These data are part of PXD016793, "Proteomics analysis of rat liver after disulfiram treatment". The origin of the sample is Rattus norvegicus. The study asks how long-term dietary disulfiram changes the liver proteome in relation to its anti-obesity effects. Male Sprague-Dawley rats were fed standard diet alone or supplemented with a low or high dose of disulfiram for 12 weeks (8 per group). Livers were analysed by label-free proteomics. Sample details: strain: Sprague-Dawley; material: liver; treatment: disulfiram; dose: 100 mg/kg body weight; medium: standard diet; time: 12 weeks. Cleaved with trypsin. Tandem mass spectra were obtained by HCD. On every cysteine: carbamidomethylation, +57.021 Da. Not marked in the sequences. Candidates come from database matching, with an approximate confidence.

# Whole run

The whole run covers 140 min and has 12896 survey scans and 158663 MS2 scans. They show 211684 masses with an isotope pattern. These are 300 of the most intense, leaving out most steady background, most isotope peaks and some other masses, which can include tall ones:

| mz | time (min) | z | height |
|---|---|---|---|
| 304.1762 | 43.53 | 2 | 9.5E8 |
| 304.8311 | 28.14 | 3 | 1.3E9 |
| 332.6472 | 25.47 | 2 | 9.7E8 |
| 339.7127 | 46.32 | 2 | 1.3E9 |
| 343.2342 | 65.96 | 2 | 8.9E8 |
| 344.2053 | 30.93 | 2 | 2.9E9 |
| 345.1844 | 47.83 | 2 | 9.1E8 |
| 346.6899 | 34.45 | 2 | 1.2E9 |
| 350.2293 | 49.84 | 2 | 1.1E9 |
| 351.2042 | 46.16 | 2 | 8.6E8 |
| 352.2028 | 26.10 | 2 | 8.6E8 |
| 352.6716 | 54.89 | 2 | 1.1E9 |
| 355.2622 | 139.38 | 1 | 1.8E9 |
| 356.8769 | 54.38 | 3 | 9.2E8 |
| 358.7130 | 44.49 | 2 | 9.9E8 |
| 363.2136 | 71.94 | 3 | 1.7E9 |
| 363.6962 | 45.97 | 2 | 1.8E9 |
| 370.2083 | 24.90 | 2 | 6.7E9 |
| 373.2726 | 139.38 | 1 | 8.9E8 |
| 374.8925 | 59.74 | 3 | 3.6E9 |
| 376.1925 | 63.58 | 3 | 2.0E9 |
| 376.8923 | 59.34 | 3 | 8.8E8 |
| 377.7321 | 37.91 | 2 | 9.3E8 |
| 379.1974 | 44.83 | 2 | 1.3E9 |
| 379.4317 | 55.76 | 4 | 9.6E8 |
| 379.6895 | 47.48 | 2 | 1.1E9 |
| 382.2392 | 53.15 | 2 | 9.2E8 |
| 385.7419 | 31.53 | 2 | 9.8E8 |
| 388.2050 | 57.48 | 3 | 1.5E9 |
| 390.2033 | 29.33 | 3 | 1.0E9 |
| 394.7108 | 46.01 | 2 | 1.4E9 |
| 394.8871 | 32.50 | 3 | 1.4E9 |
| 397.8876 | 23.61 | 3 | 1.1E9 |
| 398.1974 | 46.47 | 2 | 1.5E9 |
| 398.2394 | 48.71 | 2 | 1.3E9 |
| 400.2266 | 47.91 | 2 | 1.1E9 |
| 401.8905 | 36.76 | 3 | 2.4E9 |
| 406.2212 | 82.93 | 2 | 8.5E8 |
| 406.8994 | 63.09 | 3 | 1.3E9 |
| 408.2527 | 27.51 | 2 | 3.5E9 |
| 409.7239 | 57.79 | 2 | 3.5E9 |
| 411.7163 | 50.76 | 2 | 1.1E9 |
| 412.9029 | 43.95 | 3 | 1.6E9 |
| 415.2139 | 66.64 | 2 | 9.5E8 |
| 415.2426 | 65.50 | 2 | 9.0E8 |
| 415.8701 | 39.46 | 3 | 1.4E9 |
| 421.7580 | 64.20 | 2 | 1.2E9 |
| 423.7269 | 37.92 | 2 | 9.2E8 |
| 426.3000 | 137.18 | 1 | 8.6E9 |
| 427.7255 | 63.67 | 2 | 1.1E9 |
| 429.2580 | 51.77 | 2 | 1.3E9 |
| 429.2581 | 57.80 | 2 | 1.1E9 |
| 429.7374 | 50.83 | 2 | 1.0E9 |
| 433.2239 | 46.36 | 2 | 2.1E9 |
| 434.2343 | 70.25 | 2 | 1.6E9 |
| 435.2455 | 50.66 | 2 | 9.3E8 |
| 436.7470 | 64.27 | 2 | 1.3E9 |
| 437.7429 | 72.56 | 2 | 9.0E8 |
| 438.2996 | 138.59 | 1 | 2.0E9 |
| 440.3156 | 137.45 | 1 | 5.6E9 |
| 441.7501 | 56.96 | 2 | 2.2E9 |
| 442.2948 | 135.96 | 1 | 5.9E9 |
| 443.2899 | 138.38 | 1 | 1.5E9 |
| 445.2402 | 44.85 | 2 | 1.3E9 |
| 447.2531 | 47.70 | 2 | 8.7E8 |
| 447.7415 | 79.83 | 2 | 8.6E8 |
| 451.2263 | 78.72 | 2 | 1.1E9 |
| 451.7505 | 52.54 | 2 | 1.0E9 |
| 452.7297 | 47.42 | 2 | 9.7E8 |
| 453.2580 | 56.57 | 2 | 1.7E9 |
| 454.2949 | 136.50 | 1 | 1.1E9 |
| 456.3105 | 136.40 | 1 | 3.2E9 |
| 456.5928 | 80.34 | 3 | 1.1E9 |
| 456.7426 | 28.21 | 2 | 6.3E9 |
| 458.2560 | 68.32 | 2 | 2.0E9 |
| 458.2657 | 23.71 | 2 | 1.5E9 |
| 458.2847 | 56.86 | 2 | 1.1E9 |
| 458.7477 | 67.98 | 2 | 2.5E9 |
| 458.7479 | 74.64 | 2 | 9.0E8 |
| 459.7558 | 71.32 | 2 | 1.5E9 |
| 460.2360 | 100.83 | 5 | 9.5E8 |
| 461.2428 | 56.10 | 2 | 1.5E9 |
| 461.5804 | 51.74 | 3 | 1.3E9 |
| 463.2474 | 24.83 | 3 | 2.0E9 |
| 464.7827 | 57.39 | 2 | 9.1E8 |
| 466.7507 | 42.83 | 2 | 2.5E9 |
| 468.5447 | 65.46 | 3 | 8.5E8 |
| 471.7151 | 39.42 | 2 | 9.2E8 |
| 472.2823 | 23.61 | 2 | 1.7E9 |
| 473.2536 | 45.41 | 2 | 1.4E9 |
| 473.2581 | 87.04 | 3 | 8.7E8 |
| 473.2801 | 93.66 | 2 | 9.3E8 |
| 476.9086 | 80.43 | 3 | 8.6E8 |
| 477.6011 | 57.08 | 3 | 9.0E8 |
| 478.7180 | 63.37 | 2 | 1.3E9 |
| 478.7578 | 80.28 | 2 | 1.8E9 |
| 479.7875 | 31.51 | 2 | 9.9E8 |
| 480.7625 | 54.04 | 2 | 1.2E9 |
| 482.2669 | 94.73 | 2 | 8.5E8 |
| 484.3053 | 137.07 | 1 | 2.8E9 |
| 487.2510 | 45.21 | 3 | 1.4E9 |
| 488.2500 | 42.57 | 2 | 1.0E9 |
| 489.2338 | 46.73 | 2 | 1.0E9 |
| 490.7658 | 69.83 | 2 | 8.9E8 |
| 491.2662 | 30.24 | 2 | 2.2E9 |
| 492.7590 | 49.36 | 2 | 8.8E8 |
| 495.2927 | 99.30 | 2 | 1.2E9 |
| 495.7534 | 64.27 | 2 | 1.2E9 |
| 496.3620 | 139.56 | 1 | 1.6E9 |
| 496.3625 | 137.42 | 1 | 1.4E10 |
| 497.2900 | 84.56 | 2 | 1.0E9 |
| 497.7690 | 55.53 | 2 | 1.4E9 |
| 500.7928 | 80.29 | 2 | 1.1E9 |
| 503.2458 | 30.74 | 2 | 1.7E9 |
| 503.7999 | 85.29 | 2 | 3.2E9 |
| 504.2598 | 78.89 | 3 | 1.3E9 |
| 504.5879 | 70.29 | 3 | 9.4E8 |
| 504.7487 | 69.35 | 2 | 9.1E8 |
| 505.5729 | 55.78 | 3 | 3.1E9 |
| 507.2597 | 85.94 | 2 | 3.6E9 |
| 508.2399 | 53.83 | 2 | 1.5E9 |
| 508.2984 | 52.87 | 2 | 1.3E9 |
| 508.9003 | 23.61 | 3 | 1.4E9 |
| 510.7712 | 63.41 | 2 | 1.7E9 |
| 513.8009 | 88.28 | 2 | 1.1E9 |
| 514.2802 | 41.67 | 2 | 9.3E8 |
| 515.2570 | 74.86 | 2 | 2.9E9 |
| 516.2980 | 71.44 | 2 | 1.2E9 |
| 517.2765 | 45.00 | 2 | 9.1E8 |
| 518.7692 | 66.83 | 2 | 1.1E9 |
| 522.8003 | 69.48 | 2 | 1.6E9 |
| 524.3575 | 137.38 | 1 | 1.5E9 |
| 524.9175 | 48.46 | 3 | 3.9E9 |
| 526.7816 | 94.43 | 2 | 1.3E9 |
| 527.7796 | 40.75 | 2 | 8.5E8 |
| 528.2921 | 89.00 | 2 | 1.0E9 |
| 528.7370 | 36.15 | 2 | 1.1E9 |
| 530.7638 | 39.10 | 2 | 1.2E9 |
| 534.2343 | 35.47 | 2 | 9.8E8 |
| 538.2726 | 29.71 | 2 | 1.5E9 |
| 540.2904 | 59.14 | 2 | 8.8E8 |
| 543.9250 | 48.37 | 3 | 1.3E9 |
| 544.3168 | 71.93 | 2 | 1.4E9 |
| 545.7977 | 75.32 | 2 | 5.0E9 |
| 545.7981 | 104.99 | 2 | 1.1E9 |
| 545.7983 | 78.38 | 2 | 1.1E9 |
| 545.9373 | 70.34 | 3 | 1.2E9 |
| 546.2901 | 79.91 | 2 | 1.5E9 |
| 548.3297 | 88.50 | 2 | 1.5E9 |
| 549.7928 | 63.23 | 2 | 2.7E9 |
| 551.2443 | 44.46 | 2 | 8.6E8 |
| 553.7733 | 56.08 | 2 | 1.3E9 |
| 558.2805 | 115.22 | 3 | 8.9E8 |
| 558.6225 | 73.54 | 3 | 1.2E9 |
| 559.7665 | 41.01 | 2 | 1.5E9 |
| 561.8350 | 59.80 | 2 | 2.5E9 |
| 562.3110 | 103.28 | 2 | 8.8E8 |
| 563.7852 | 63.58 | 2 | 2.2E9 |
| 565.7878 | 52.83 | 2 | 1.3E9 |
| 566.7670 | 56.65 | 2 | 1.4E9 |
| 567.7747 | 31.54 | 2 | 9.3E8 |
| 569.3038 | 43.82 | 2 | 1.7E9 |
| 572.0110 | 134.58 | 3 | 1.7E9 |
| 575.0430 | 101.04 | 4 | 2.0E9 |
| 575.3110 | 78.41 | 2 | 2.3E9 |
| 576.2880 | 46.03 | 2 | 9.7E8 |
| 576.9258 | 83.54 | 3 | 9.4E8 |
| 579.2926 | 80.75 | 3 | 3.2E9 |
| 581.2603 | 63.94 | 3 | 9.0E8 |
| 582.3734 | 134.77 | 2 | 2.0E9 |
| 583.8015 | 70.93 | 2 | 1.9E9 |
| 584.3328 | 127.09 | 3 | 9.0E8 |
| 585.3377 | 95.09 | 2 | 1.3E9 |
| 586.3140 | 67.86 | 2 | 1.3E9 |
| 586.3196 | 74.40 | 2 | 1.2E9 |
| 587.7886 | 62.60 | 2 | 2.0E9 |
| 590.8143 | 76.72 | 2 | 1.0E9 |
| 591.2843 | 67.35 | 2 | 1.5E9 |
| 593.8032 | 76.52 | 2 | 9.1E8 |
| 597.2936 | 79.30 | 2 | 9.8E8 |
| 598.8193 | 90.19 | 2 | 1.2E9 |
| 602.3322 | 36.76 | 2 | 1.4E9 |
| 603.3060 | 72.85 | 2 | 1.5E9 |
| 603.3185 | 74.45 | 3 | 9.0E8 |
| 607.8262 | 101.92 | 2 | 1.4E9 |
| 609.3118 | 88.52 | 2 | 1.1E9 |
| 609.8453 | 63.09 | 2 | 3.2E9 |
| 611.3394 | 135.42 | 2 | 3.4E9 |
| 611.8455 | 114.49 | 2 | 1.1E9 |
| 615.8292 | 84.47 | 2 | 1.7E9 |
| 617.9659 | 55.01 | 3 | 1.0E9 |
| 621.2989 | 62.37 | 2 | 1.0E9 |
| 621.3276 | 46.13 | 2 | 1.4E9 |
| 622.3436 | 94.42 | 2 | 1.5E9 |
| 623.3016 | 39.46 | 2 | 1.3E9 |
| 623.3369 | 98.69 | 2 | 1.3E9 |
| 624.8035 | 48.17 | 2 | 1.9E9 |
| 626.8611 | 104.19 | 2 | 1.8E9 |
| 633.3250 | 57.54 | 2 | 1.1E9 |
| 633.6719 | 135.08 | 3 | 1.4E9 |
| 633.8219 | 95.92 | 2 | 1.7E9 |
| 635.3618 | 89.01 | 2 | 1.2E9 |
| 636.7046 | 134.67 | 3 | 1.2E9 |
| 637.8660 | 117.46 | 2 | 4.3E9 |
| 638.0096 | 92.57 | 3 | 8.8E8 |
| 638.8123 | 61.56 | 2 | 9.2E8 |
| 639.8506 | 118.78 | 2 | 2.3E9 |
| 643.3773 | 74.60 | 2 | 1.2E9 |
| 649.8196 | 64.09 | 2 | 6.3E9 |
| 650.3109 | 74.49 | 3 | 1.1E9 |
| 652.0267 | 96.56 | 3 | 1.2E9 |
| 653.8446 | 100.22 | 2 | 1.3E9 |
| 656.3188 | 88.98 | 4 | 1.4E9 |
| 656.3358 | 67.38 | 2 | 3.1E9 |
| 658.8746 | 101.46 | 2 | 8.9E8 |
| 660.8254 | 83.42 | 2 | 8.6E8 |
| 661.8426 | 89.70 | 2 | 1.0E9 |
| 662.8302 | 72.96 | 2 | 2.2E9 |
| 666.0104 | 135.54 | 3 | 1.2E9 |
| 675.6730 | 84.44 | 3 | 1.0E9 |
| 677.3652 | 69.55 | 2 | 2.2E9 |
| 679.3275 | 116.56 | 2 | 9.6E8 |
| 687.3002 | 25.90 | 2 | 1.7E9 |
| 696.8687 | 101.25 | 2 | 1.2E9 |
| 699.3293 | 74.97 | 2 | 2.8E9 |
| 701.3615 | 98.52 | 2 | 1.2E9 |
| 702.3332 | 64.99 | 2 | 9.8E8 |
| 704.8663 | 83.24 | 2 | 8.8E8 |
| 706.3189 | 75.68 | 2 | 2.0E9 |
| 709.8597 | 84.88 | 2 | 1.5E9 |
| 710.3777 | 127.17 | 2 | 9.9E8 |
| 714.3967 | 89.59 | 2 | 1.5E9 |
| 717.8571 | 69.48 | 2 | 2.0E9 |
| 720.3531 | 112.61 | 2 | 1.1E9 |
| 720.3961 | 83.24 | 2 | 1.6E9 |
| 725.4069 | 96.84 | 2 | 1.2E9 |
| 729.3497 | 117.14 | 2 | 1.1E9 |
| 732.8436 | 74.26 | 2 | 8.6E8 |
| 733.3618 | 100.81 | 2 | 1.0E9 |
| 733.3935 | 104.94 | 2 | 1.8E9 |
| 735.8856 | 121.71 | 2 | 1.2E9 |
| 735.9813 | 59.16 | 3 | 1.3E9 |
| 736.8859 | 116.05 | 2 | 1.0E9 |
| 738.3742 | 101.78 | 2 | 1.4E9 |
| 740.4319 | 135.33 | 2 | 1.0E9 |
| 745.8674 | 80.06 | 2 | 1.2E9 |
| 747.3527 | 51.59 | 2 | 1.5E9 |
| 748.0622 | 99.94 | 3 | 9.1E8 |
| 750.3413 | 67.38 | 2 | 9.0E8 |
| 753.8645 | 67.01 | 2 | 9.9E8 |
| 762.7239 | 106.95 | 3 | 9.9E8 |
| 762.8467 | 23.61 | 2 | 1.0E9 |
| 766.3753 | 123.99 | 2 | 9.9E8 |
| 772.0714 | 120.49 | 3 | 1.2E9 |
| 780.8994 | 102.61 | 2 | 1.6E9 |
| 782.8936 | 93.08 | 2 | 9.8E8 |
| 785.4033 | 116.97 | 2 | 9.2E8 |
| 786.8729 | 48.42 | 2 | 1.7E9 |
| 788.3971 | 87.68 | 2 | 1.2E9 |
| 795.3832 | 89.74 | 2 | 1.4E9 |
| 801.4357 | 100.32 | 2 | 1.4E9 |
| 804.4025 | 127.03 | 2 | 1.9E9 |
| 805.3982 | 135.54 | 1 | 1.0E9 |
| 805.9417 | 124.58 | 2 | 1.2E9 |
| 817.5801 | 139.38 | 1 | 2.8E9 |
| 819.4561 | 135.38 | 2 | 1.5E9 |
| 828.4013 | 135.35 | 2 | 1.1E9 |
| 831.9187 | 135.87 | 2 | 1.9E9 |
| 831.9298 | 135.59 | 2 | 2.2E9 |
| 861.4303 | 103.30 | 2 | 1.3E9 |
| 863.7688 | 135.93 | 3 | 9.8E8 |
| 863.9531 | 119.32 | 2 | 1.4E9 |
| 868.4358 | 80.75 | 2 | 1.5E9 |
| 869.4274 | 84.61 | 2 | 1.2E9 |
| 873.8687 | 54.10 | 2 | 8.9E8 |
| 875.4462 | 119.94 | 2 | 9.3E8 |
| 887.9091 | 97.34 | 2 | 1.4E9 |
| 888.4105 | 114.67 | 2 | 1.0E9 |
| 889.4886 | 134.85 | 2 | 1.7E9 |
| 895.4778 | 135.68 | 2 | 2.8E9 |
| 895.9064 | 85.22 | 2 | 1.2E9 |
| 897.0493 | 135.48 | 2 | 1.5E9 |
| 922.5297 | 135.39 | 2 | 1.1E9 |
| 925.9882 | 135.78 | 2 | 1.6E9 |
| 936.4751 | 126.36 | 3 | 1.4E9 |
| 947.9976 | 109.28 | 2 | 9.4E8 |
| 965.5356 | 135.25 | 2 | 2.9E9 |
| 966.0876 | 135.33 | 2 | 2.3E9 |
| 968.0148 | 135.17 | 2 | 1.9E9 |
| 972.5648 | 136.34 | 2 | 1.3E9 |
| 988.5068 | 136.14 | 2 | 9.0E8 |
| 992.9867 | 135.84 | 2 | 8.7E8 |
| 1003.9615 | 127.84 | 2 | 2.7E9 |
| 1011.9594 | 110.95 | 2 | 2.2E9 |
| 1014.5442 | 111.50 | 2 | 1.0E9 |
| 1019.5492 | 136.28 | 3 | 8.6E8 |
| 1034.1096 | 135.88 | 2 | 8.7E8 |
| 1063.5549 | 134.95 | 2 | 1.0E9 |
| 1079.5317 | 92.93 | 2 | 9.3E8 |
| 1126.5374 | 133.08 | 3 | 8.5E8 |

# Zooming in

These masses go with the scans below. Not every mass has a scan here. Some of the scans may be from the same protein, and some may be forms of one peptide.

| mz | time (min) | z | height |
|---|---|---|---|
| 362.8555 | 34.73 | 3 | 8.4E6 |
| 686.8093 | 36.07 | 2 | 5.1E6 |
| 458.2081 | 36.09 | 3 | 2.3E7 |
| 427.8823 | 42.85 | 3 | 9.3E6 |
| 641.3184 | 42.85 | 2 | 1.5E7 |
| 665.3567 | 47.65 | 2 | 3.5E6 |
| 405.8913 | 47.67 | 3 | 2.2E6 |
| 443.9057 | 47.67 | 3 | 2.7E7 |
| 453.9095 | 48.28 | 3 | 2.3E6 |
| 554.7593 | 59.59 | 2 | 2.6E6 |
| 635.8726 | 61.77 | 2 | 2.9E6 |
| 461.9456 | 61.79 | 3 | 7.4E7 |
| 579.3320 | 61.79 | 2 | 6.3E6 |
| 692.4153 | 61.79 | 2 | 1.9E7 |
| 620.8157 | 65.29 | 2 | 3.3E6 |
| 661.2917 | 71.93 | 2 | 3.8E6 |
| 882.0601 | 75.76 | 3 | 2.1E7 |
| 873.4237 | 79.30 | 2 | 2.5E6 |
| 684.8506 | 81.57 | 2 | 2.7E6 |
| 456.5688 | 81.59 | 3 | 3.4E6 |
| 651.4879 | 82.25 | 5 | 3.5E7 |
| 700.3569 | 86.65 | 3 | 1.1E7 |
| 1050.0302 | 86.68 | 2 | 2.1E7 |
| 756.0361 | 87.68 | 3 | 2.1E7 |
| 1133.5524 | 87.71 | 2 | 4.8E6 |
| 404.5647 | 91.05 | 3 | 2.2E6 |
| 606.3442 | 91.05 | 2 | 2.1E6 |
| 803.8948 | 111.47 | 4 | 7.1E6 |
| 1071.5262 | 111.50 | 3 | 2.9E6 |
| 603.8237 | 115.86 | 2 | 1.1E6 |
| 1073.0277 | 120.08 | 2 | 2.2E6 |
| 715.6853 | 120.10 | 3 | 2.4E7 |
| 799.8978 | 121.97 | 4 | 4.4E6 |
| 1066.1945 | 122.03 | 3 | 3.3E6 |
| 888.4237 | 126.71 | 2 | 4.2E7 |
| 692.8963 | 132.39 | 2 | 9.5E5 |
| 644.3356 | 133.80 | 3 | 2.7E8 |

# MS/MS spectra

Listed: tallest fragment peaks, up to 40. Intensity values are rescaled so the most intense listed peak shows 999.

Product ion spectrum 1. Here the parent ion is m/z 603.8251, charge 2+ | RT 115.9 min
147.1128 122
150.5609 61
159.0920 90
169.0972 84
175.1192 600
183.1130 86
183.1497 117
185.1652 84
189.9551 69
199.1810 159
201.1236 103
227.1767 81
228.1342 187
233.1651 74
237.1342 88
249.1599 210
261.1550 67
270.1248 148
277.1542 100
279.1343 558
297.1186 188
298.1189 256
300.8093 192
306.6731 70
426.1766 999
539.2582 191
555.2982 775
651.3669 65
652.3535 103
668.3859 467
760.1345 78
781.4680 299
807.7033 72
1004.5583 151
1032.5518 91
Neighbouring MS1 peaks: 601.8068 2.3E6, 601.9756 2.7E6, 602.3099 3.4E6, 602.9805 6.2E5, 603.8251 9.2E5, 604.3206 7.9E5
Interpretation: (pyro)-QWQLLGSVHR (very strong, 99%)
Source protein: Pre-B-cell leukemia transcription factor-interacting protein 1 (Pbxip1, A2VD12)
Fragment matches: 159.09: Imm-W, 175.12: y1, 199.18: LL-CO internal, 227.18: LL internal, 237.13: VH internal, 270.12: a2, 298.12: b2, 426.18: b3, 539.26: b4, 555.30: y5, 651.37: y6-NH3, 652.35: b5, 668.39: y6, 781.47: y7

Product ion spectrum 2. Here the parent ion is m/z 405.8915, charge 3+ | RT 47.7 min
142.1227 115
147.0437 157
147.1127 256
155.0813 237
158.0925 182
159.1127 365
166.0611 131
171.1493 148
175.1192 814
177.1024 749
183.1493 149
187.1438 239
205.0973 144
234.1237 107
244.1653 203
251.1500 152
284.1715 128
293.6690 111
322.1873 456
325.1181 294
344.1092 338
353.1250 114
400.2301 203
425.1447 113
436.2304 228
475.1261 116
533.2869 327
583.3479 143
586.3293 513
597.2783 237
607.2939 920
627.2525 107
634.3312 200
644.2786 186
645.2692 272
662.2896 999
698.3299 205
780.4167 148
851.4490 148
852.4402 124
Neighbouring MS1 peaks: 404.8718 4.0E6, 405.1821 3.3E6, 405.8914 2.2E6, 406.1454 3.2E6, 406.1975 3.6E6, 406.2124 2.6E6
Interpretation: PGPLAGHPQVSR (strong, 85%)
Source protein: Protein transport protein Sec31A (Sec31a, Q9Z2Q1)
Fragment matches: 155.08: b2, 158.09: y1-NH3, 175.12: y1, 234.12: b3-H2O, 293.67: y5++, 586.33: y5, 780.42: y7, 851.45: y8

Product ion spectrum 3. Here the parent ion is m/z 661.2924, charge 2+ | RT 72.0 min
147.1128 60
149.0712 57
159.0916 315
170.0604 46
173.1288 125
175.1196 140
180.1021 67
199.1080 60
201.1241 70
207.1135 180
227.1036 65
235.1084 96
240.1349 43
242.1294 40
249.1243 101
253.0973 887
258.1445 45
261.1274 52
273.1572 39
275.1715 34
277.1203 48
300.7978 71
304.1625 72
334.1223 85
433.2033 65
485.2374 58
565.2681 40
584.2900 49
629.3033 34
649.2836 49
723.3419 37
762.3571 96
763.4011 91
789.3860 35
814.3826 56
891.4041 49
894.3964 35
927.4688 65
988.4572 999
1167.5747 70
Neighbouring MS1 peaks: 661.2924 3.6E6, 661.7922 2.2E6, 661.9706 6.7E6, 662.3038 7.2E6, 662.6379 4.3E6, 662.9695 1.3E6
Interpretation: WM(ox)PEITDEER (very strong, 99%)
Source protein: Afamin (Afm, P36953)
Fragment matches: 159.09: Imm-W, 175.12: y1, 199.11: PE-CO internal, 227.10: PE internal, 304.16: y2, 334.12: b2, 433.20: y3, 649.28: y5, 762.36: y6, 891.40: y7, 988.46: y8

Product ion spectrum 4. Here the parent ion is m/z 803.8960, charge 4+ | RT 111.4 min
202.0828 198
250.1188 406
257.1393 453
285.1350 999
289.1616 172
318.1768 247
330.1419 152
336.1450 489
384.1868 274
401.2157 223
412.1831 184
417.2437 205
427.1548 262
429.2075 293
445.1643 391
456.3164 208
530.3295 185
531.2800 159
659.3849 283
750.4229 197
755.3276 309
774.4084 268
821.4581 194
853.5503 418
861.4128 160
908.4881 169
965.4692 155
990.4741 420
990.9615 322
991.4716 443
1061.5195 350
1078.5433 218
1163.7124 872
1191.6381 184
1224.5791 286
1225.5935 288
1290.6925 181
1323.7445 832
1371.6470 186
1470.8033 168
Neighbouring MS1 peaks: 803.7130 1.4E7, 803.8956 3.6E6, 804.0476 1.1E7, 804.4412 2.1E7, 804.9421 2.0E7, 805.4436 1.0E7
Interpretation: NYSEGLTVHTHIVSTSNFSETSAFM(ox)PVLK (weak, 60%)
Source protein: Protein transport protein Sec31A (Sec31a, Q9Z2Q1), if the peptide is right
Fragment matches: 250.12: a2, 456.32: y4, 750.42: y6, 821.46: y7, 908.49: y8, 1225.59: y11
Apparently also in the isolation window: AGSNVMQTFTFYASEDKLENR [z=3] - 289.16: y2, 330.14: b4, 429.21: b5, 659.38: y5, 774.41: y6, 1061.52: y9, 1224.58: y10, 1371.65: y11

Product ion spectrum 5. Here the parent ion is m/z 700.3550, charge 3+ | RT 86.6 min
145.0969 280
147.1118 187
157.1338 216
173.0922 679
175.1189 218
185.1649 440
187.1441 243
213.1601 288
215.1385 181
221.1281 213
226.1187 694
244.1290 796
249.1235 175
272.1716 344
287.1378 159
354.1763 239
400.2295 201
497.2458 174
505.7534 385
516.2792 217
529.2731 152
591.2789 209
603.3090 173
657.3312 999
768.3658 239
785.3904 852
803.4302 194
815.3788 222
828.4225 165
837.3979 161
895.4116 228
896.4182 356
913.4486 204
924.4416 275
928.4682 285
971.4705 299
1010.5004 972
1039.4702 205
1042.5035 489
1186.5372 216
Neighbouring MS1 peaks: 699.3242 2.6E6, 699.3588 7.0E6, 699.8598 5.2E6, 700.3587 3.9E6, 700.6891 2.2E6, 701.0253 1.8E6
Interpretation: LVTFENVTGQPQQGAEQPR (very strong, 99%)
Source protein: Protein transport protein Sec31A (Sec31a, Q9Z2Q1)
Fragment matches: 175.12: y1, 185.16: a2, 213.16: b2, 221.13: TF-CO internal, 226.12: QP internal, 249.12: TF internal, 272.17: y2, 354.18: QPQ internal, 400.23: y3, 497.25: y9-NH3++, 505.75: y9++, 529.27: y4, 657.33: y6, 768.37: y7-NH3, 785.39: y7, 803.43: b7, 896.42: y8-NH3, 913.45: y8, 1010.50: y9
Apparently also in the isolation window: LTFDSSFSPNTGK [z=2] - 147.11: y1, 215.14: b2, 516.28: y5, 603.31: y6, 924.44: y9, 1039.47: y10, 1186.54: y11

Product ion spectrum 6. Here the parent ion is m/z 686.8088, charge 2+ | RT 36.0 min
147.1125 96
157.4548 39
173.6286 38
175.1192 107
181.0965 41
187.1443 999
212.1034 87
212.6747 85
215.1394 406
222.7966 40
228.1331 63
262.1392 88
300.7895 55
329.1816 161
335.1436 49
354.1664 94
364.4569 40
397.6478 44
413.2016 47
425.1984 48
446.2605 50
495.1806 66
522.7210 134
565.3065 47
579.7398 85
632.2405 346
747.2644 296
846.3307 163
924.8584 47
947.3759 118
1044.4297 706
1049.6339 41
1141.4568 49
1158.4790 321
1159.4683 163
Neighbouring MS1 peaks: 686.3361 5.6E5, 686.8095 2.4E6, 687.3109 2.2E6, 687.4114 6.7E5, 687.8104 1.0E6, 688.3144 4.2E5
Interpretation: TINPTVDHCCR (very strong, 99%)
Source protein: Afamin (Afm, P36953)
Fragment matches: 175.12: y1, 187.14: a2, 212.10: NP internal, 215.14: b2, 228.13: IN internal, 329.18: b3, 335.14: y2, 413.20: PTVD internal, 495.18: y3, 522.72: y8++, 579.74: y9++, 632.24: y4, 747.26: y5, 846.33: y6, 947.38: y7, 1044.43: y8, 1141.46: y9-NH3, 1158.48: y9

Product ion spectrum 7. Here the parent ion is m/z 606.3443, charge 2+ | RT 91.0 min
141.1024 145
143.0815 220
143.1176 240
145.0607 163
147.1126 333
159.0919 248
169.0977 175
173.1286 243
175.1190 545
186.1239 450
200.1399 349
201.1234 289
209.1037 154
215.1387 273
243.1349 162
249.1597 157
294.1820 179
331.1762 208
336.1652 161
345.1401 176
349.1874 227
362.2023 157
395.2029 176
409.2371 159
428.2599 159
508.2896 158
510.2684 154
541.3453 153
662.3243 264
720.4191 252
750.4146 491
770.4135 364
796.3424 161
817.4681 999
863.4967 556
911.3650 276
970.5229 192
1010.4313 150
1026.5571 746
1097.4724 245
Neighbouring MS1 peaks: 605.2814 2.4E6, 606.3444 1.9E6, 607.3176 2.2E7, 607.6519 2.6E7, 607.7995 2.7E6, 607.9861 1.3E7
Interpretation: GKYLELLGYR (very strong, 99%)
Source protein: Protein transport protein Sec31A (Sec31a, Q9Z2Q1)
Fragment matches: 169.10: b2-NH3, 175.12: y1, 186.12: b2, 215.14: LE-CO internal, 243.13: LE internal, 331.18: b3-H2O, 349.19: b3, 395.20: y3, 508.29: y4, 750.41: y6, 863.50: y7, 1026.56: y8

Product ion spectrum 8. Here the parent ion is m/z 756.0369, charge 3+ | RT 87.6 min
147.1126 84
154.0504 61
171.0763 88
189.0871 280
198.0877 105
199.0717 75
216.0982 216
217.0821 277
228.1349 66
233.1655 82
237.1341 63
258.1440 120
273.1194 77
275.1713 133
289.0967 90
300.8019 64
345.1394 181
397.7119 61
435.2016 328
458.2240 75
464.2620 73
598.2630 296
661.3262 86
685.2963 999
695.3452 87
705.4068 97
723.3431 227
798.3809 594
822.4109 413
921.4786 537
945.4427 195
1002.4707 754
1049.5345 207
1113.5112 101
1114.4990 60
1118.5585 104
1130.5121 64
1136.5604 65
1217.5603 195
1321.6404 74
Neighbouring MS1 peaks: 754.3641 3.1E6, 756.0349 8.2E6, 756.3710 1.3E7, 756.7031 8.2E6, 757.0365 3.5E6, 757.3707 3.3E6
Interpretation: SEQLQHVVQSQGFISYCQK (very strong, 99%)
Source protein: Protein transport protein Sec31A (Sec31a, Q9Z2Q1)
Fragment matches: 147.11: y1, 189.09: a2, 198.09: QS-H2O internal, 199.07: b2-H2O, 216.10: QS internal, 217.08: b2, 228.13: VQ internal, 237.13: HV internal, 258.14: y2-NH3, 273.12: SQG internal, 275.17: y2, 289.10: CQ internal, 345.14: b3, 435.20: y3, 458.22: b4, 464.26: QHVV internal, 598.26: y4, 661.33: b12++, 685.30: y5, 695.35: a6, 723.34: b6, 798.38: y6, 822.41: b7, 921.48: b8, 945.44: y7, 1002.47: y8, 1049.53: b9, 1113.51: y9-NH3, 1118.56: b10-H2O, 1136.56: b10, 1217.56: y10, 1321.64: b12

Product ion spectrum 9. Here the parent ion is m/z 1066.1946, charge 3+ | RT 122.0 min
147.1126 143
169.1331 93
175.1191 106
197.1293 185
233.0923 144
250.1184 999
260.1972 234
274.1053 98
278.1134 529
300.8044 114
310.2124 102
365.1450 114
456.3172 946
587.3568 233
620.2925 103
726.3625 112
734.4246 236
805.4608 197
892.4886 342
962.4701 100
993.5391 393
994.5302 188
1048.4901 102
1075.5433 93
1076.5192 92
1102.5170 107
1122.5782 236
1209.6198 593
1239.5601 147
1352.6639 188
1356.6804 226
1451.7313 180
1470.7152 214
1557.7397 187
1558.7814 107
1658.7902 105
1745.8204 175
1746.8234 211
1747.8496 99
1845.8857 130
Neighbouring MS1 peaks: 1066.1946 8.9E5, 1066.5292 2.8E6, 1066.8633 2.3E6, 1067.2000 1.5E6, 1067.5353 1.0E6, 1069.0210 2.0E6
Interpretation: NYSEGLTVHTHIVSTSNFSETSAFMPVLK (very strong, 99%)
Source protein: Protein transport protein Sec31A (Sec31a, Q9Z2Q1)
Fragment matches: 147.11: y1, 169.13: PV-CO internal, 197.13: PV internal, 250.12: a2, 260.20: y2, 278.11: b2, 310.21: PVL internal, 365.15: b3, 456.32: y4, 587.36: y5, 620.29: b11++, 726.36: b13++, 734.42: y6, 805.46: y7, 892.49: y8, 993.54: y9, 1102.52: b10, 1122.58: y10, 1209.62: y11, 1239.56: b11, 1352.66: b12, 1356.68: y12, 1451.73: b13, 1470.72: y13, 1557.74: y14, 1658.79: y15, 1745.82: y16, 1746.82: y16 13C

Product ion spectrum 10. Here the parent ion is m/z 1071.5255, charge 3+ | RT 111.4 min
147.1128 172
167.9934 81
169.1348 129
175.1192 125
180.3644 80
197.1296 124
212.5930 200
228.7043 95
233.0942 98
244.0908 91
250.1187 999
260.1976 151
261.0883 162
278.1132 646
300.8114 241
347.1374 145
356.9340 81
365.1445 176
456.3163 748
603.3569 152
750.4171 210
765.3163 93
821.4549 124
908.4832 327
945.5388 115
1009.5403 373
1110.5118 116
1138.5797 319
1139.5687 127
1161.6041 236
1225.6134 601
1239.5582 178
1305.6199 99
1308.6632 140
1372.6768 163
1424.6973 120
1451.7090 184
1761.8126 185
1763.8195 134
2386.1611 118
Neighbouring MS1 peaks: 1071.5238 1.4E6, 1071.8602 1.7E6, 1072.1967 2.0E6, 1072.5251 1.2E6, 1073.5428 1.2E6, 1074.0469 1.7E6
Relative to scan 9, this peptide measures about 15.99 Da heavier. Recurring here: scan 9's b2, b3, b11, b13, y1, y2 and y4. Shifted by that mass: scan 9's y5 to 603.36, y6 to 750.42, y7 to 821.45, y8 to 908.48, y9 to 1009.54.
Interpretation: NYSEGLTVHTHIVSTSNFSETSAFM(ox)PVLK (very strong, 99%)
Source protein: Protein transport protein Sec31A (Sec31a, Q9Z2Q1)
Fragment matches: 147.11: y1, 169.13: PV-CO internal, 197.13: PV internal, 250.12: a2, 260.20: y2, 261.09: b2-NH3, 278.11: b2, 347.14: b3-H2O, 365.14: b3, 456.32: y4, 603.36: y5, 750.42: y6, 821.45: y7, 908.48: y8, 945.54: y9-CH4SO, 1009.54: y9, 1138.58: y10, 1161.60: y11-CH4SO, 1225.61: y11, 1239.56: b11, 1305.62: b24++, 1372.68: y12, 1424.70: y26++, 1451.71: b13, 1761.81: y16

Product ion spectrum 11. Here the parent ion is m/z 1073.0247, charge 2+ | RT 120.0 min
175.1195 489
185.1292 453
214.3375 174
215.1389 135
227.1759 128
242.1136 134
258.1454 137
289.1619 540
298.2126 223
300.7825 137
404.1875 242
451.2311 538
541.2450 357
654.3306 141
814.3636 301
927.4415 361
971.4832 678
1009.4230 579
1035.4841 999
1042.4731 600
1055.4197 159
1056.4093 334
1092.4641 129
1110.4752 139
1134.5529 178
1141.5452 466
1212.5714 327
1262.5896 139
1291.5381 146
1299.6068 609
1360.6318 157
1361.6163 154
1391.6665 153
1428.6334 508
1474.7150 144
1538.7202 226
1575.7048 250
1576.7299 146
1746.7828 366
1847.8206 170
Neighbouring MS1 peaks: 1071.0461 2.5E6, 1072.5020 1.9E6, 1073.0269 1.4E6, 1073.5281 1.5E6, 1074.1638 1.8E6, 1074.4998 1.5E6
Interpretation: ALLTGNFESAVDLCLHDNR (very strong, 99%)
Source protein: Protein transport protein Sec31A (Sec31a, Q9Z2Q1)
Fragment matches: 175.12: y1, 185.13: b2, 215.14: LT internal, 227.18: LL internal, 258.15: SAV internal, 289.16: y2, 298.21: b3, 404.19: y3, 541.25: y4, 654.33: y5, 814.36: y6, 927.44: y7, 1042.47: y8, 1141.55: y9, 1212.57: y10, 1299.61: y11, 1428.63: y12, 1474.72: b14-NH3, 1575.70: y13, 1746.78: y15, 1847.82: y16

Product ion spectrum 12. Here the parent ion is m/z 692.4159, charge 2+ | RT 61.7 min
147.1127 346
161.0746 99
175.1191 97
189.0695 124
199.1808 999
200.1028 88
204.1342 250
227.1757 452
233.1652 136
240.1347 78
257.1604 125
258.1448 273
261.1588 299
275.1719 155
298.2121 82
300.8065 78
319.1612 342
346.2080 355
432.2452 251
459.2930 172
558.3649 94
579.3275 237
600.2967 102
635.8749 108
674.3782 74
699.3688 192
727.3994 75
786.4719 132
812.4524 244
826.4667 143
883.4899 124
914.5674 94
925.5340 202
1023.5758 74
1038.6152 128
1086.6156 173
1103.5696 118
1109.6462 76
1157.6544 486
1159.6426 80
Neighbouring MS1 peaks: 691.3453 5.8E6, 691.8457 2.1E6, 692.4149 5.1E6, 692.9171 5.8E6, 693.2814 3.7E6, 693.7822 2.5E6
Interpretation: IIAGDKEVVIAQK (very strong, 99%)
Source protein: Protein transport protein Sec31A (Sec31a, Q9Z2Q1)
Fragment matches: 147.11: y1, 199.18: a2, 200.10: AQ internal, 227.18: b2, 257.16: y2-H2O, 258.14: y2-NH3, 275.17: y2, 298.21: b3, 346.21: y3, 459.29: y4, 558.36: y5, 579.33: y11++, 635.87: y12++, 727.40: b7, 786.47: y7, 826.47: b8, 914.57: y8, 925.53: b9, 1038.62: b10, 1086.62: y10, 1109.65: b11, 1157.65: y11

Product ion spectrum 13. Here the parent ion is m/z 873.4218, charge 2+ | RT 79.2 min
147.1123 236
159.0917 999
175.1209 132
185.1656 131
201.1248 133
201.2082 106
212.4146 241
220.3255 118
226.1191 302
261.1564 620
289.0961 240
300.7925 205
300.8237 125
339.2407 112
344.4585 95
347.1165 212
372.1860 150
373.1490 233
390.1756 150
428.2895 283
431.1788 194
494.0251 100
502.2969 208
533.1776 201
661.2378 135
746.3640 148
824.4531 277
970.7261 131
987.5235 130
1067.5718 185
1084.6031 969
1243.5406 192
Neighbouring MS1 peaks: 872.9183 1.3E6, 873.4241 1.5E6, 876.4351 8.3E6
Interpretation: ADWCQPLKEDLQNK selected as M+1 (very strong, 99%)
Source protein: Afamin (Afm, P36953)
Fragment matches: 147.11: y1, 159.09: Imm-W, 226.12: QP internal, 261.16: y2, 289.10: CQ internal, 339.24: PLK internal, 347.12: WC internal, 372.19: y3-NH3, 373.15: b3, 502.30: y4, 533.18: b4, 661.24: b5, 746.36: y6, 1067.57: y9-NH3, 1084.60: y9, 1243.54: b10

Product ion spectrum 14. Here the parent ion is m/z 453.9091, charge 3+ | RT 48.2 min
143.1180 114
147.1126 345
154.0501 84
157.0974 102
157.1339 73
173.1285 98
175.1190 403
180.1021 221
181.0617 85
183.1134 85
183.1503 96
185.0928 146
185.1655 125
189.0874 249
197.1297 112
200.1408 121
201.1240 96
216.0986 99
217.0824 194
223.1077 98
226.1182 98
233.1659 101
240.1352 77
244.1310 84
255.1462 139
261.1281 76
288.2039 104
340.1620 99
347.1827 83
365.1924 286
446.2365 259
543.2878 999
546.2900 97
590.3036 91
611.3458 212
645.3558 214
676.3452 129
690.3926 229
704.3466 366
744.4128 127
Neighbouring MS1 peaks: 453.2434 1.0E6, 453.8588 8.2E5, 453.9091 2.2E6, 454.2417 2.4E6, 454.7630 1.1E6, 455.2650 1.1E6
Interpretation: NIHPQNLPSSPR (very strong, 99%)
Source protein: Pre-B-cell leukemia transcription factor-interacting protein 1 (Pbxip1, A2VD12)
Fragment matches: 157.10: PS-CO internal, 175.12: y1, 185.09: PS internal, 200.14: a2, 226.12: PQ internal, 255.15: y2-NH3, 340.16: PQN internal, 347.18: b3-H2O, 365.19: b3, 446.24: y4, 543.29: y5, 590.30: b5, 704.35: b6

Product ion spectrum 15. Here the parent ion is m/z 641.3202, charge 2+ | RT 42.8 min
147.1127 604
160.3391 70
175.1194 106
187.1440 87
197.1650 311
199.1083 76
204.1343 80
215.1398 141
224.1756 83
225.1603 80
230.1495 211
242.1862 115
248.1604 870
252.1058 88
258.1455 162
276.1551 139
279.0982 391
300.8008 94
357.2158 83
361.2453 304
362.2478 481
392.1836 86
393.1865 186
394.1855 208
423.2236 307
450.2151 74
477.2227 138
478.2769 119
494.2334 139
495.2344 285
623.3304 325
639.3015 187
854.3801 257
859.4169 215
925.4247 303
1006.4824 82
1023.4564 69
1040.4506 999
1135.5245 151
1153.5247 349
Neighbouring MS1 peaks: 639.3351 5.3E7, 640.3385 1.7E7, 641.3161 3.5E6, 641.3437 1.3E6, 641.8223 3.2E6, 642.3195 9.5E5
Interpretation: KIDASQTDFEK (very strong, 99%)
Source protein: Protein transport protein Sec31A (Sec31a, Q9Z2Q1)
Fragment matches: 147.11: y1, 224.18: b2-H2O, 225.16: b2-NH3, 242.19: b2, 258.15: b5++, 276.16: y2, 357.22: b3, 423.22: y3, 495.23: b9-NH3++, 639.30: y5, 854.38: y7, 859.42: b8, 925.42: y8, 1006.48: b9, 1040.45: y9, 1135.52: b10

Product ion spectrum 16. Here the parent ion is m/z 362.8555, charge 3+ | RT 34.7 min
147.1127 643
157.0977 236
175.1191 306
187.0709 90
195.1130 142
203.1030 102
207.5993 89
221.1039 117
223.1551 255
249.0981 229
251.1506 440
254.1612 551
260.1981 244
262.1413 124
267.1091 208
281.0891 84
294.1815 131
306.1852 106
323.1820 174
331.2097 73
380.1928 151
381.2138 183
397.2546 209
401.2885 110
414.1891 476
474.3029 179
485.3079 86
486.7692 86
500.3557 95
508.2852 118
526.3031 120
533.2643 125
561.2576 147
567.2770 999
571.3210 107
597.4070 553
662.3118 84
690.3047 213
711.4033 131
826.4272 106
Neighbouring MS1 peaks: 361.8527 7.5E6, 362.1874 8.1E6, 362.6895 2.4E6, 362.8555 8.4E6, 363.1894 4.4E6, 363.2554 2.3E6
Interpretation: RPCFEHLK (very strong, 99%)
Source protein: Afamin (Afm, P36953)
Fragment matches: 147.11: y1, 207.60: b3++, 254.16: b2, 260.20: y2, 380.19: EHL internal, 397.25: y3, 414.19: b3, 508.29: y4-H2O, 526.30: y4, 533.26: a4, 561.26: b4, 662.31: a5, 690.30: b5

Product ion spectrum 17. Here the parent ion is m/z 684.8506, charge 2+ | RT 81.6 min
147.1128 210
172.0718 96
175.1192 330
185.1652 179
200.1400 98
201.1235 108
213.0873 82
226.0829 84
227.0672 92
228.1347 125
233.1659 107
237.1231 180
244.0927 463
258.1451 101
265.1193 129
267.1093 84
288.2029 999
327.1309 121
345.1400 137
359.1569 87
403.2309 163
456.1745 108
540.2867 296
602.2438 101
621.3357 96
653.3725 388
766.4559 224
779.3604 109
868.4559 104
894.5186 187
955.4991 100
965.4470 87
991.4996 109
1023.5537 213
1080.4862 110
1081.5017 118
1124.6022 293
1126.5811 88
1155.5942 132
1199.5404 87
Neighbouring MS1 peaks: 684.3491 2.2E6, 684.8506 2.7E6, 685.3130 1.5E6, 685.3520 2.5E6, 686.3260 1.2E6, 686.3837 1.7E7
Interpretation: DQTEQILHDIR selected as M+1 (very strong, 99%)
Source protein: Trifunctional purine biosynthetic protein adenosine-3 (Gart, A6JLG8)
Fragment matches: 175.12: y1, 226.08: b2-H2O, 227.07: b2-NH3, 244.09: b2, 288.20: y2, 327.13: b3-H2O, 345.14: b3, 359.16: QTE internal, 403.23: y3, 456.17: b4-H2O, 540.29: y4, 602.24: b5, 653.37: y5, 766.46: y6, 894.52: y7, 1023.55: y8, 1080.49: b9, 1124.60: y9

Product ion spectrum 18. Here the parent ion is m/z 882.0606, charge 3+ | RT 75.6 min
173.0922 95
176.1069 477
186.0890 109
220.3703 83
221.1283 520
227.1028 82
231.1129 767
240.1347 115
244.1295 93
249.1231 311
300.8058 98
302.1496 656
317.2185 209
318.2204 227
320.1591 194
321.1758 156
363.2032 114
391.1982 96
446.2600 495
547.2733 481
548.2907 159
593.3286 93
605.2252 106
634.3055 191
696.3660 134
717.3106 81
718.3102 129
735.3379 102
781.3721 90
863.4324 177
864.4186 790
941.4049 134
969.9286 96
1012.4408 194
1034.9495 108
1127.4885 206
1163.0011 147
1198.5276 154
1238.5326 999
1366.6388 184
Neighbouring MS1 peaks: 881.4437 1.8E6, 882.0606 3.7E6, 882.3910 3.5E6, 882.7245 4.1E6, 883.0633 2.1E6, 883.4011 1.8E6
Interpretation: FTAAGEECGNIQKPEACFSPESSK (very strong, 99%)
Source protein: Afamin (Afm, P36953)
Fragment matches: 173.09: TA internal, 221.13: a2, 227.10: PE internal, 231.11: b2-H2O, 244.13: TAA internal, 249.12: b2, 302.15: b3-H2O, 320.16: b3, 321.18: y3, 363.20: a4, 391.20: b4, 547.27: y5, 634.31: y6, 781.37: y7, 941.40: y8, 969.93: y17++, 1012.44: y9, 1127.49: y20++, 1163.00: y21++, 1198.53: y22++, 1238.53: y11, 1366.64: y12

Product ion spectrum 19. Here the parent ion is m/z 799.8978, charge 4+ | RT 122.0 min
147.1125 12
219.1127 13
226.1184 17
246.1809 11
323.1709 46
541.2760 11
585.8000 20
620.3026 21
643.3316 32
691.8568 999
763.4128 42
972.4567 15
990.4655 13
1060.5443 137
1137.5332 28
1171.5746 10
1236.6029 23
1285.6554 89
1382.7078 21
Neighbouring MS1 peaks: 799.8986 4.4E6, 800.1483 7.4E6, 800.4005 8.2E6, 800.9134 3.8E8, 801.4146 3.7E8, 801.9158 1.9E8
Interpretation: NYSEGLTVHTHIVSTSNFSETSAFMPVLK (weak, 60%)
Source protein: Protein transport protein Sec31A (Sec31a, Q9Z2Q1), if the peptide is right
Fragment matches: 147.11: y1, 620.30: b11++

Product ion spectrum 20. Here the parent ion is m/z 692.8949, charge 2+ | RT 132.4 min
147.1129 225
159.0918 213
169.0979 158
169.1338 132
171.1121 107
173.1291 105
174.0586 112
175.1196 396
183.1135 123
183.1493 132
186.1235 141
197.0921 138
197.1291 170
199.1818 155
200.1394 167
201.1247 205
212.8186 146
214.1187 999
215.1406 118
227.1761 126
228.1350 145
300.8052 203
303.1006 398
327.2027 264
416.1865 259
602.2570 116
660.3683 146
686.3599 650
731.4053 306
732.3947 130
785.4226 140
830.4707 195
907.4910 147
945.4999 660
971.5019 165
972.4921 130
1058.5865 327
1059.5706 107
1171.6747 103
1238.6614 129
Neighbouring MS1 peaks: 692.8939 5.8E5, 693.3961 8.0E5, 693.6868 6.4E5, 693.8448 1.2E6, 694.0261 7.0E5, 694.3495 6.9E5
Interpretation: VNILDVASGDLIR (very strong, 99%)
Source protein: Transducin beta-like protein 3 (Tbl3, Q5U2W5)
Fragment matches: 171.11: VA internal, 175.12: y1, 186.12: a2, 197.09: b2-NH3, 199.18: IL-CO internal, 200.14: NI-CO internal, 214.12: b2, 227.18: IL internal, 228.14: NI internal, 327.20: b3, 660.37: y6, 731.41: y7, 830.47: y8, 945.50: y9, 1058.59: y10, 1171.67: y11

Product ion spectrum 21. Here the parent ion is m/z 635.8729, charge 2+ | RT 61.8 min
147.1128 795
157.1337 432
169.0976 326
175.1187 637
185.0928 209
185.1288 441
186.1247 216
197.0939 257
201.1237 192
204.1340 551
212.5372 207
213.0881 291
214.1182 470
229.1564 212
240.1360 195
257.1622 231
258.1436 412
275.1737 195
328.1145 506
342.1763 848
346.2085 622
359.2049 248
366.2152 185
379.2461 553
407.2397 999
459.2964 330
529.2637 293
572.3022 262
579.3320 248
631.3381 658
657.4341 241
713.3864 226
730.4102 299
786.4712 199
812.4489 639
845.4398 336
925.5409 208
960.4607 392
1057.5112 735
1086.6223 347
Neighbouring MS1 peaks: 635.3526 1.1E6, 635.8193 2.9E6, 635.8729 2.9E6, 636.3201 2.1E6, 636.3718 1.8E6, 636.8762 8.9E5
Compared with scan 12, this peptide measures about 113.09 Da lighter. The two peak together, so the shorter may have broken off the longer in the ion source. Recurring here: scan 12's y1, y2, y3, y4, y7, y10 and y11++. Moved by the same mass: scan 12's b3 to 185.13 (b2 here), b8 to 713.39 (b7 here), b9 to 812.45 (b8 here), b10 to 925.54 (b9 here).
Interpretation: IAGDKEVVIAQK (very strong, 99%)
Source protein: Protein transport protein Sec31A (Sec31a, Q9Z2Q1)
Fragment matches: 147.11: y1, 157.13: a2, 185.13: b2, 257.16: y2-H2O, 258.14: y2-NH3, 275.17: y2, 346.21: y3, 459.30: y4, 579.33: y11++, 657.43: y6, 713.39: b7, 786.47: y7, 812.45: b8, 925.54: b9, 1086.62: y10

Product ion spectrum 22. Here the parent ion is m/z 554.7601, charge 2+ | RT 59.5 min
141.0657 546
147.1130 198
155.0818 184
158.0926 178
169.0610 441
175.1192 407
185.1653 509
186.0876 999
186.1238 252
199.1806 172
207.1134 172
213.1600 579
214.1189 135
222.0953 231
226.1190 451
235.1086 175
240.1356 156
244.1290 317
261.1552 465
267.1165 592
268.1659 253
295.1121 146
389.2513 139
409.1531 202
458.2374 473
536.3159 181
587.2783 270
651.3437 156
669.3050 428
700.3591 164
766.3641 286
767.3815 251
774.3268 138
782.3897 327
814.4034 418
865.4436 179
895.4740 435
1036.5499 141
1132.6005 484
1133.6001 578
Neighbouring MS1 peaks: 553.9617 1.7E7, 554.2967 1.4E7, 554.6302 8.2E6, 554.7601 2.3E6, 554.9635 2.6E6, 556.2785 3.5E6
Interpretation: MYNIEPADR (very strong, 99%)
Source protein: Ubiquitin-like modifier activating enzyme 6 (Uba6, A0ABK0LTY5)
Fragment matches: 158.09: y1-NH3, 175.12: y1, 267.12: a2, 295.11: b2, 409.15: b3, 458.24: y4, 587.28: y5, 700.36: y6, 814.40: y7
Apparently also in the isolation window: ANVDKPGLVDDFKNK [z=3] - 147.11: y1, 186.09: b2, 261.16: y2, 389.25: y3, 536.32: y4, 651.34: y5, 865.44: y7, 1132.60: y10

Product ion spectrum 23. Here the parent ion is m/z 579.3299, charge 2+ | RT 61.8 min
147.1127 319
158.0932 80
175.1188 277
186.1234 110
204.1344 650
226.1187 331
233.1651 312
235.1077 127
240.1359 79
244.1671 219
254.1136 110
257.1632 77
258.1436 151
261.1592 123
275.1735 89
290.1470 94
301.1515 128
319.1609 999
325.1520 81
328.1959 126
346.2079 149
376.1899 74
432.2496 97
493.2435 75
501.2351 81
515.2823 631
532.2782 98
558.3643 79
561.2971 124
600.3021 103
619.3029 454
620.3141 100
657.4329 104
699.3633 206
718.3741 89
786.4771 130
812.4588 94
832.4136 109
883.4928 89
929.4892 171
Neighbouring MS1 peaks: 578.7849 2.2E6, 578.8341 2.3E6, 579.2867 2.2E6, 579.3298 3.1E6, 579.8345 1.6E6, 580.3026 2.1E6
Compared with scan 21, this peptide measures about 113.09 Da lighter. The two peak together, so the shorter may have broken off the longer in the ion source. The peaks in common include scan 21's y1, y2, y3, y6 and y7. Shifted by that mass: scan 21's b7 to 600.30 (b6 here), b8 to 699.36 (b7 here), b9 to 812.46 (b8 here).
Interpretation: AGDKEVVIAQK (very strong, 99%)
Source protein: Protein transport protein Sec31A (Sec31a, Q9Z2Q1)
Fragment matches: 147.11: y1, 257.16: y2-H2O, 258.14: y2-NH3, 275.17: y2, 301.15: GDK internal, 346.21: y3, 501.24: b5, 558.36: y5, 600.30: b6, 657.43: y6, 699.36: b7, 786.48: y7, 812.46: b8, 883.49: b9

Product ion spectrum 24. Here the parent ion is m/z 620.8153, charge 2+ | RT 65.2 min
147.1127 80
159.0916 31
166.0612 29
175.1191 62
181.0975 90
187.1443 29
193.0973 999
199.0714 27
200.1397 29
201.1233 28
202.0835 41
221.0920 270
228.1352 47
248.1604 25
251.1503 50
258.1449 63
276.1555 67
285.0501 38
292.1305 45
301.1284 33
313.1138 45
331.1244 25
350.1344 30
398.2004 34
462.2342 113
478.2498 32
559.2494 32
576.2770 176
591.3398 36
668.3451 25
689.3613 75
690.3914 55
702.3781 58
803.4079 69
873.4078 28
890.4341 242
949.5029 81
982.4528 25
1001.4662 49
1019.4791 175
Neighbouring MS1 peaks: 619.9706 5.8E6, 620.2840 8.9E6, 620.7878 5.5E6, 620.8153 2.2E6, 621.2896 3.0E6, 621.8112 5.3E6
Interpretation: YQCVVLTETK (strong, 90%)
Source protein: Ubiquitin-like modifier activating enzyme 6 (Uba6, A0ABK0LTY5)
Fragment matches: 147.11: y1, 248.16: y2, 292.13: b2, 478.25: y4, 591.34: y5, 949.50: y8
Apparently also in the isolation window: GYESNINWEK [z=2] - 221.09: b2, 276.16: y2, 350.13: b3, 462.23: y3, 576.28: y4, 689.36: y5, 803.41: y6, 890.43: y7, 1019.48: y8

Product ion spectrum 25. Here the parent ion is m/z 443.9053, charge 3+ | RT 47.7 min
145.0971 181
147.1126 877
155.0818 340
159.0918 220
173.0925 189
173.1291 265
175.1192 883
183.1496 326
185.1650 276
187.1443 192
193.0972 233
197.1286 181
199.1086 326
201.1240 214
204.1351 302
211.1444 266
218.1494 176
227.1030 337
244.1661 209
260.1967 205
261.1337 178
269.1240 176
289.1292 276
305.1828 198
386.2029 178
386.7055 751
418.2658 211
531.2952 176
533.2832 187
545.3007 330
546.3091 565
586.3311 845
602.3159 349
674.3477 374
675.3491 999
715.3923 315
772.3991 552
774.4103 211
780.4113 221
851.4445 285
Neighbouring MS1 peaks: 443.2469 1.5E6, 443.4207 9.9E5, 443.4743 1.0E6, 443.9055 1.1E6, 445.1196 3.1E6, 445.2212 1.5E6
Against scan 2, this peptide measures about 114.04 Da heavier. The two peak together, so the shorter may have broken off the longer in the ion source. Recurring here: scan 2's y1, y5, y7 and y8. Shifted by that mass: that scan's b2 to 269.12 (b4 here).
Interpretation: GGPGPLAGHPQVSR (strong, 90%)
Source protein: Protein transport protein Sec31A (Sec31a, Q9Z2Q1)
Fragment matches: 175.12: y1, 269.12: b4, 531.30: y10++, 586.33: y5, 780.41: y7, 851.44: y8

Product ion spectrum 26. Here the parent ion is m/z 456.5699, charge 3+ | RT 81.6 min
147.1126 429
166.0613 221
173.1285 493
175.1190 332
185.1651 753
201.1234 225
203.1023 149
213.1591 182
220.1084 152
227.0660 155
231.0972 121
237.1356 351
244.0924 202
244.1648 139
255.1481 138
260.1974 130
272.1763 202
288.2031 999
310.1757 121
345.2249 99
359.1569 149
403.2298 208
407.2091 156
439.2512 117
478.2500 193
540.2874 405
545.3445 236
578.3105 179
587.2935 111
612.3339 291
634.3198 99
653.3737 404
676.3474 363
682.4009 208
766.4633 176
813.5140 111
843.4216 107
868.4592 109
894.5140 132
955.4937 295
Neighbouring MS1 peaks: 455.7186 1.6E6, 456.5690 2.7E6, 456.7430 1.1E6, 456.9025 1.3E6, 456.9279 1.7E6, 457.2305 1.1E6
Interpretation: DQTEQILHDIR (very strong, 99%)
Source protein: Trifunctional purine biosynthetic protein adenosine-3 (Gart, A6JLG8)
Fragment matches: 175.12: y1, 227.07: b2-NH3, 244.09: b2, 288.20: y2, 359.16: QTE internal, 403.23: y3, 439.25: y7-NH3++, 540.29: y4, 653.37: y5, 766.46: y6, 894.51: y7
Apparently also in the isolation window: VISLSGEHSIIGR [z=3] - 213.16: b2, 345.22: y3, 545.34: y5, 682.40: y6, 868.46: y8, 955.49: y9

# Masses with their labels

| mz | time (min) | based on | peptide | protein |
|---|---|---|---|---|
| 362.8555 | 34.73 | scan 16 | RPCFEHLK | Afm |
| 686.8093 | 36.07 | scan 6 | TINPTVDHCCR | Afm |
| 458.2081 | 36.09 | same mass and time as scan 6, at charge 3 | TINPTVDHCCR | Afm |
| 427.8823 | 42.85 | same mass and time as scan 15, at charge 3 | KIDASQTDFEK | Sec31a |
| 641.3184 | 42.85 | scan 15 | KIDASQTDFEK | Sec31a |
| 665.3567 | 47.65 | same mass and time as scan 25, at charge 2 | GGPGPLAGHPQVSR | Sec31a |
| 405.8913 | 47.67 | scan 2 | PGPLAGHPQVSR | Sec31a |
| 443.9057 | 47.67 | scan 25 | GGPGPLAGHPQVSR | Sec31a |
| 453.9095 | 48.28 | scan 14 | NIHPQNLPSSPR | Pbxip1 |
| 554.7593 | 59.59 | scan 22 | MYNIEPADR | Uba6 |
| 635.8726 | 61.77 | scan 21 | IAGDKEVVIAQK | Sec31a |
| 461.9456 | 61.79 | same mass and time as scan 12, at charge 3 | IIAGDKEVVIAQK | Sec31a |
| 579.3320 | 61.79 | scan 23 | AGDKEVVIAQK | Sec31a |
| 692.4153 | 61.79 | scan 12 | IIAGDKEVVIAQK | Sec31a |
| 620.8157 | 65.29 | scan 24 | YQCVVLTETK | Uba6 |
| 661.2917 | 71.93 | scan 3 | WM(ox)PEITDEER | Afm |
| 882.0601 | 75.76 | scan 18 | FTAAGEECGNIQKPEACFSPESSK | Afm |
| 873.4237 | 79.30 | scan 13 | ADWCQPLKEDLQNK selected as M+1 | Afm |
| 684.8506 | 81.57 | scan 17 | DQTEQILHDIR selected as M+1 | Gart |
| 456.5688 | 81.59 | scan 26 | DQTEQILHDIR | Gart |
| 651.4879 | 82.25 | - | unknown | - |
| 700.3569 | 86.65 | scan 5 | LVTFENVTGQPQQGAEQPR | Sec31a |
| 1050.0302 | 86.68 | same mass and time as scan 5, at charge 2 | LVTFENVTGQPQQGAEQPR | Sec31a |
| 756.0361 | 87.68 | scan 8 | SEQLQHVVQSQGFISYCQK | Sec31a |
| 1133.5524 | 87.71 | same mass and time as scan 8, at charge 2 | SEQLQHVVQSQGFISYCQK | Sec31a |
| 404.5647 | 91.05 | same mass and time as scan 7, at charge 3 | GKYLELLGYR | Sec31a |
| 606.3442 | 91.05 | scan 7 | GKYLELLGYR | Sec31a |
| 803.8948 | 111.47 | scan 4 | NYSEGLTVHTHIVSTSNFSETSAFM(ox)PVLK (uncertain) | Sec31a, if the peptide is right |
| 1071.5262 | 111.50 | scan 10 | NYSEGLTVHTHIVSTSNFSETSAFM(ox)PVLK | Sec31a |
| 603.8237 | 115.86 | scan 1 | (pyro)-QWQLLGSVHR | Pbxip1 |
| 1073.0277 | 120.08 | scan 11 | ALLTGNFESAVDLCLHDNR | Sec31a |
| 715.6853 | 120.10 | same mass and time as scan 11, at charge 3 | ALLTGNFESAVDLCLHDNR | Sec31a |
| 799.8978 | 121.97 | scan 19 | NYSEGLTVHTHIVSTSNFSETSAFMPVLK (uncertain) | Sec31a, if the peptide is right |
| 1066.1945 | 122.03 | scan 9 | NYSEGLTVHTHIVSTSNFSETSAFMPVLK | Sec31a |
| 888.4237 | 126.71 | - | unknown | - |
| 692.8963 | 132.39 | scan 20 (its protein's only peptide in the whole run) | VNILDVASGDLIR | Tbl3 (rests on one peptide) |
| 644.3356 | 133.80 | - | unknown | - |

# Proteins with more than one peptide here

- Scans 1 and 14: 2 peptides of Pre-B-cell leukemia transcription factor-interacting protein 1 (Pbxip1, A2VD12). These scans cover residues 124-135 and 397-406 of its 722 residues.
- Scans 2, 5, 7, 8, 9, 10, 11, 12, 15, 21, 23 and 25: 11 peptides of Protein transport protein Sec31A (Sec31a, Q9Z2Q1). These scans cover residues 106-118, 404-422, 441-470, 486-495, 576-594, 812-825 and 1210-1238 of its 1249 residues. Scans 4 and 19 may belong here too.
- Scans 3, 6, 13, 16 and 18: 5 peptides of Afamin (Afm, P36953). These scans cover residues 490-500, 507-514, 533-546, 557-566 and 573-596 of its 608 residues.
- Scans 22 and 24: 2 peptides of Ubiquitin-like modifier activating enzyme 6 (Uba6, A0ABK0LTY5). These scans cover residues 418-427 and 1136-1144 of its 1317 residues.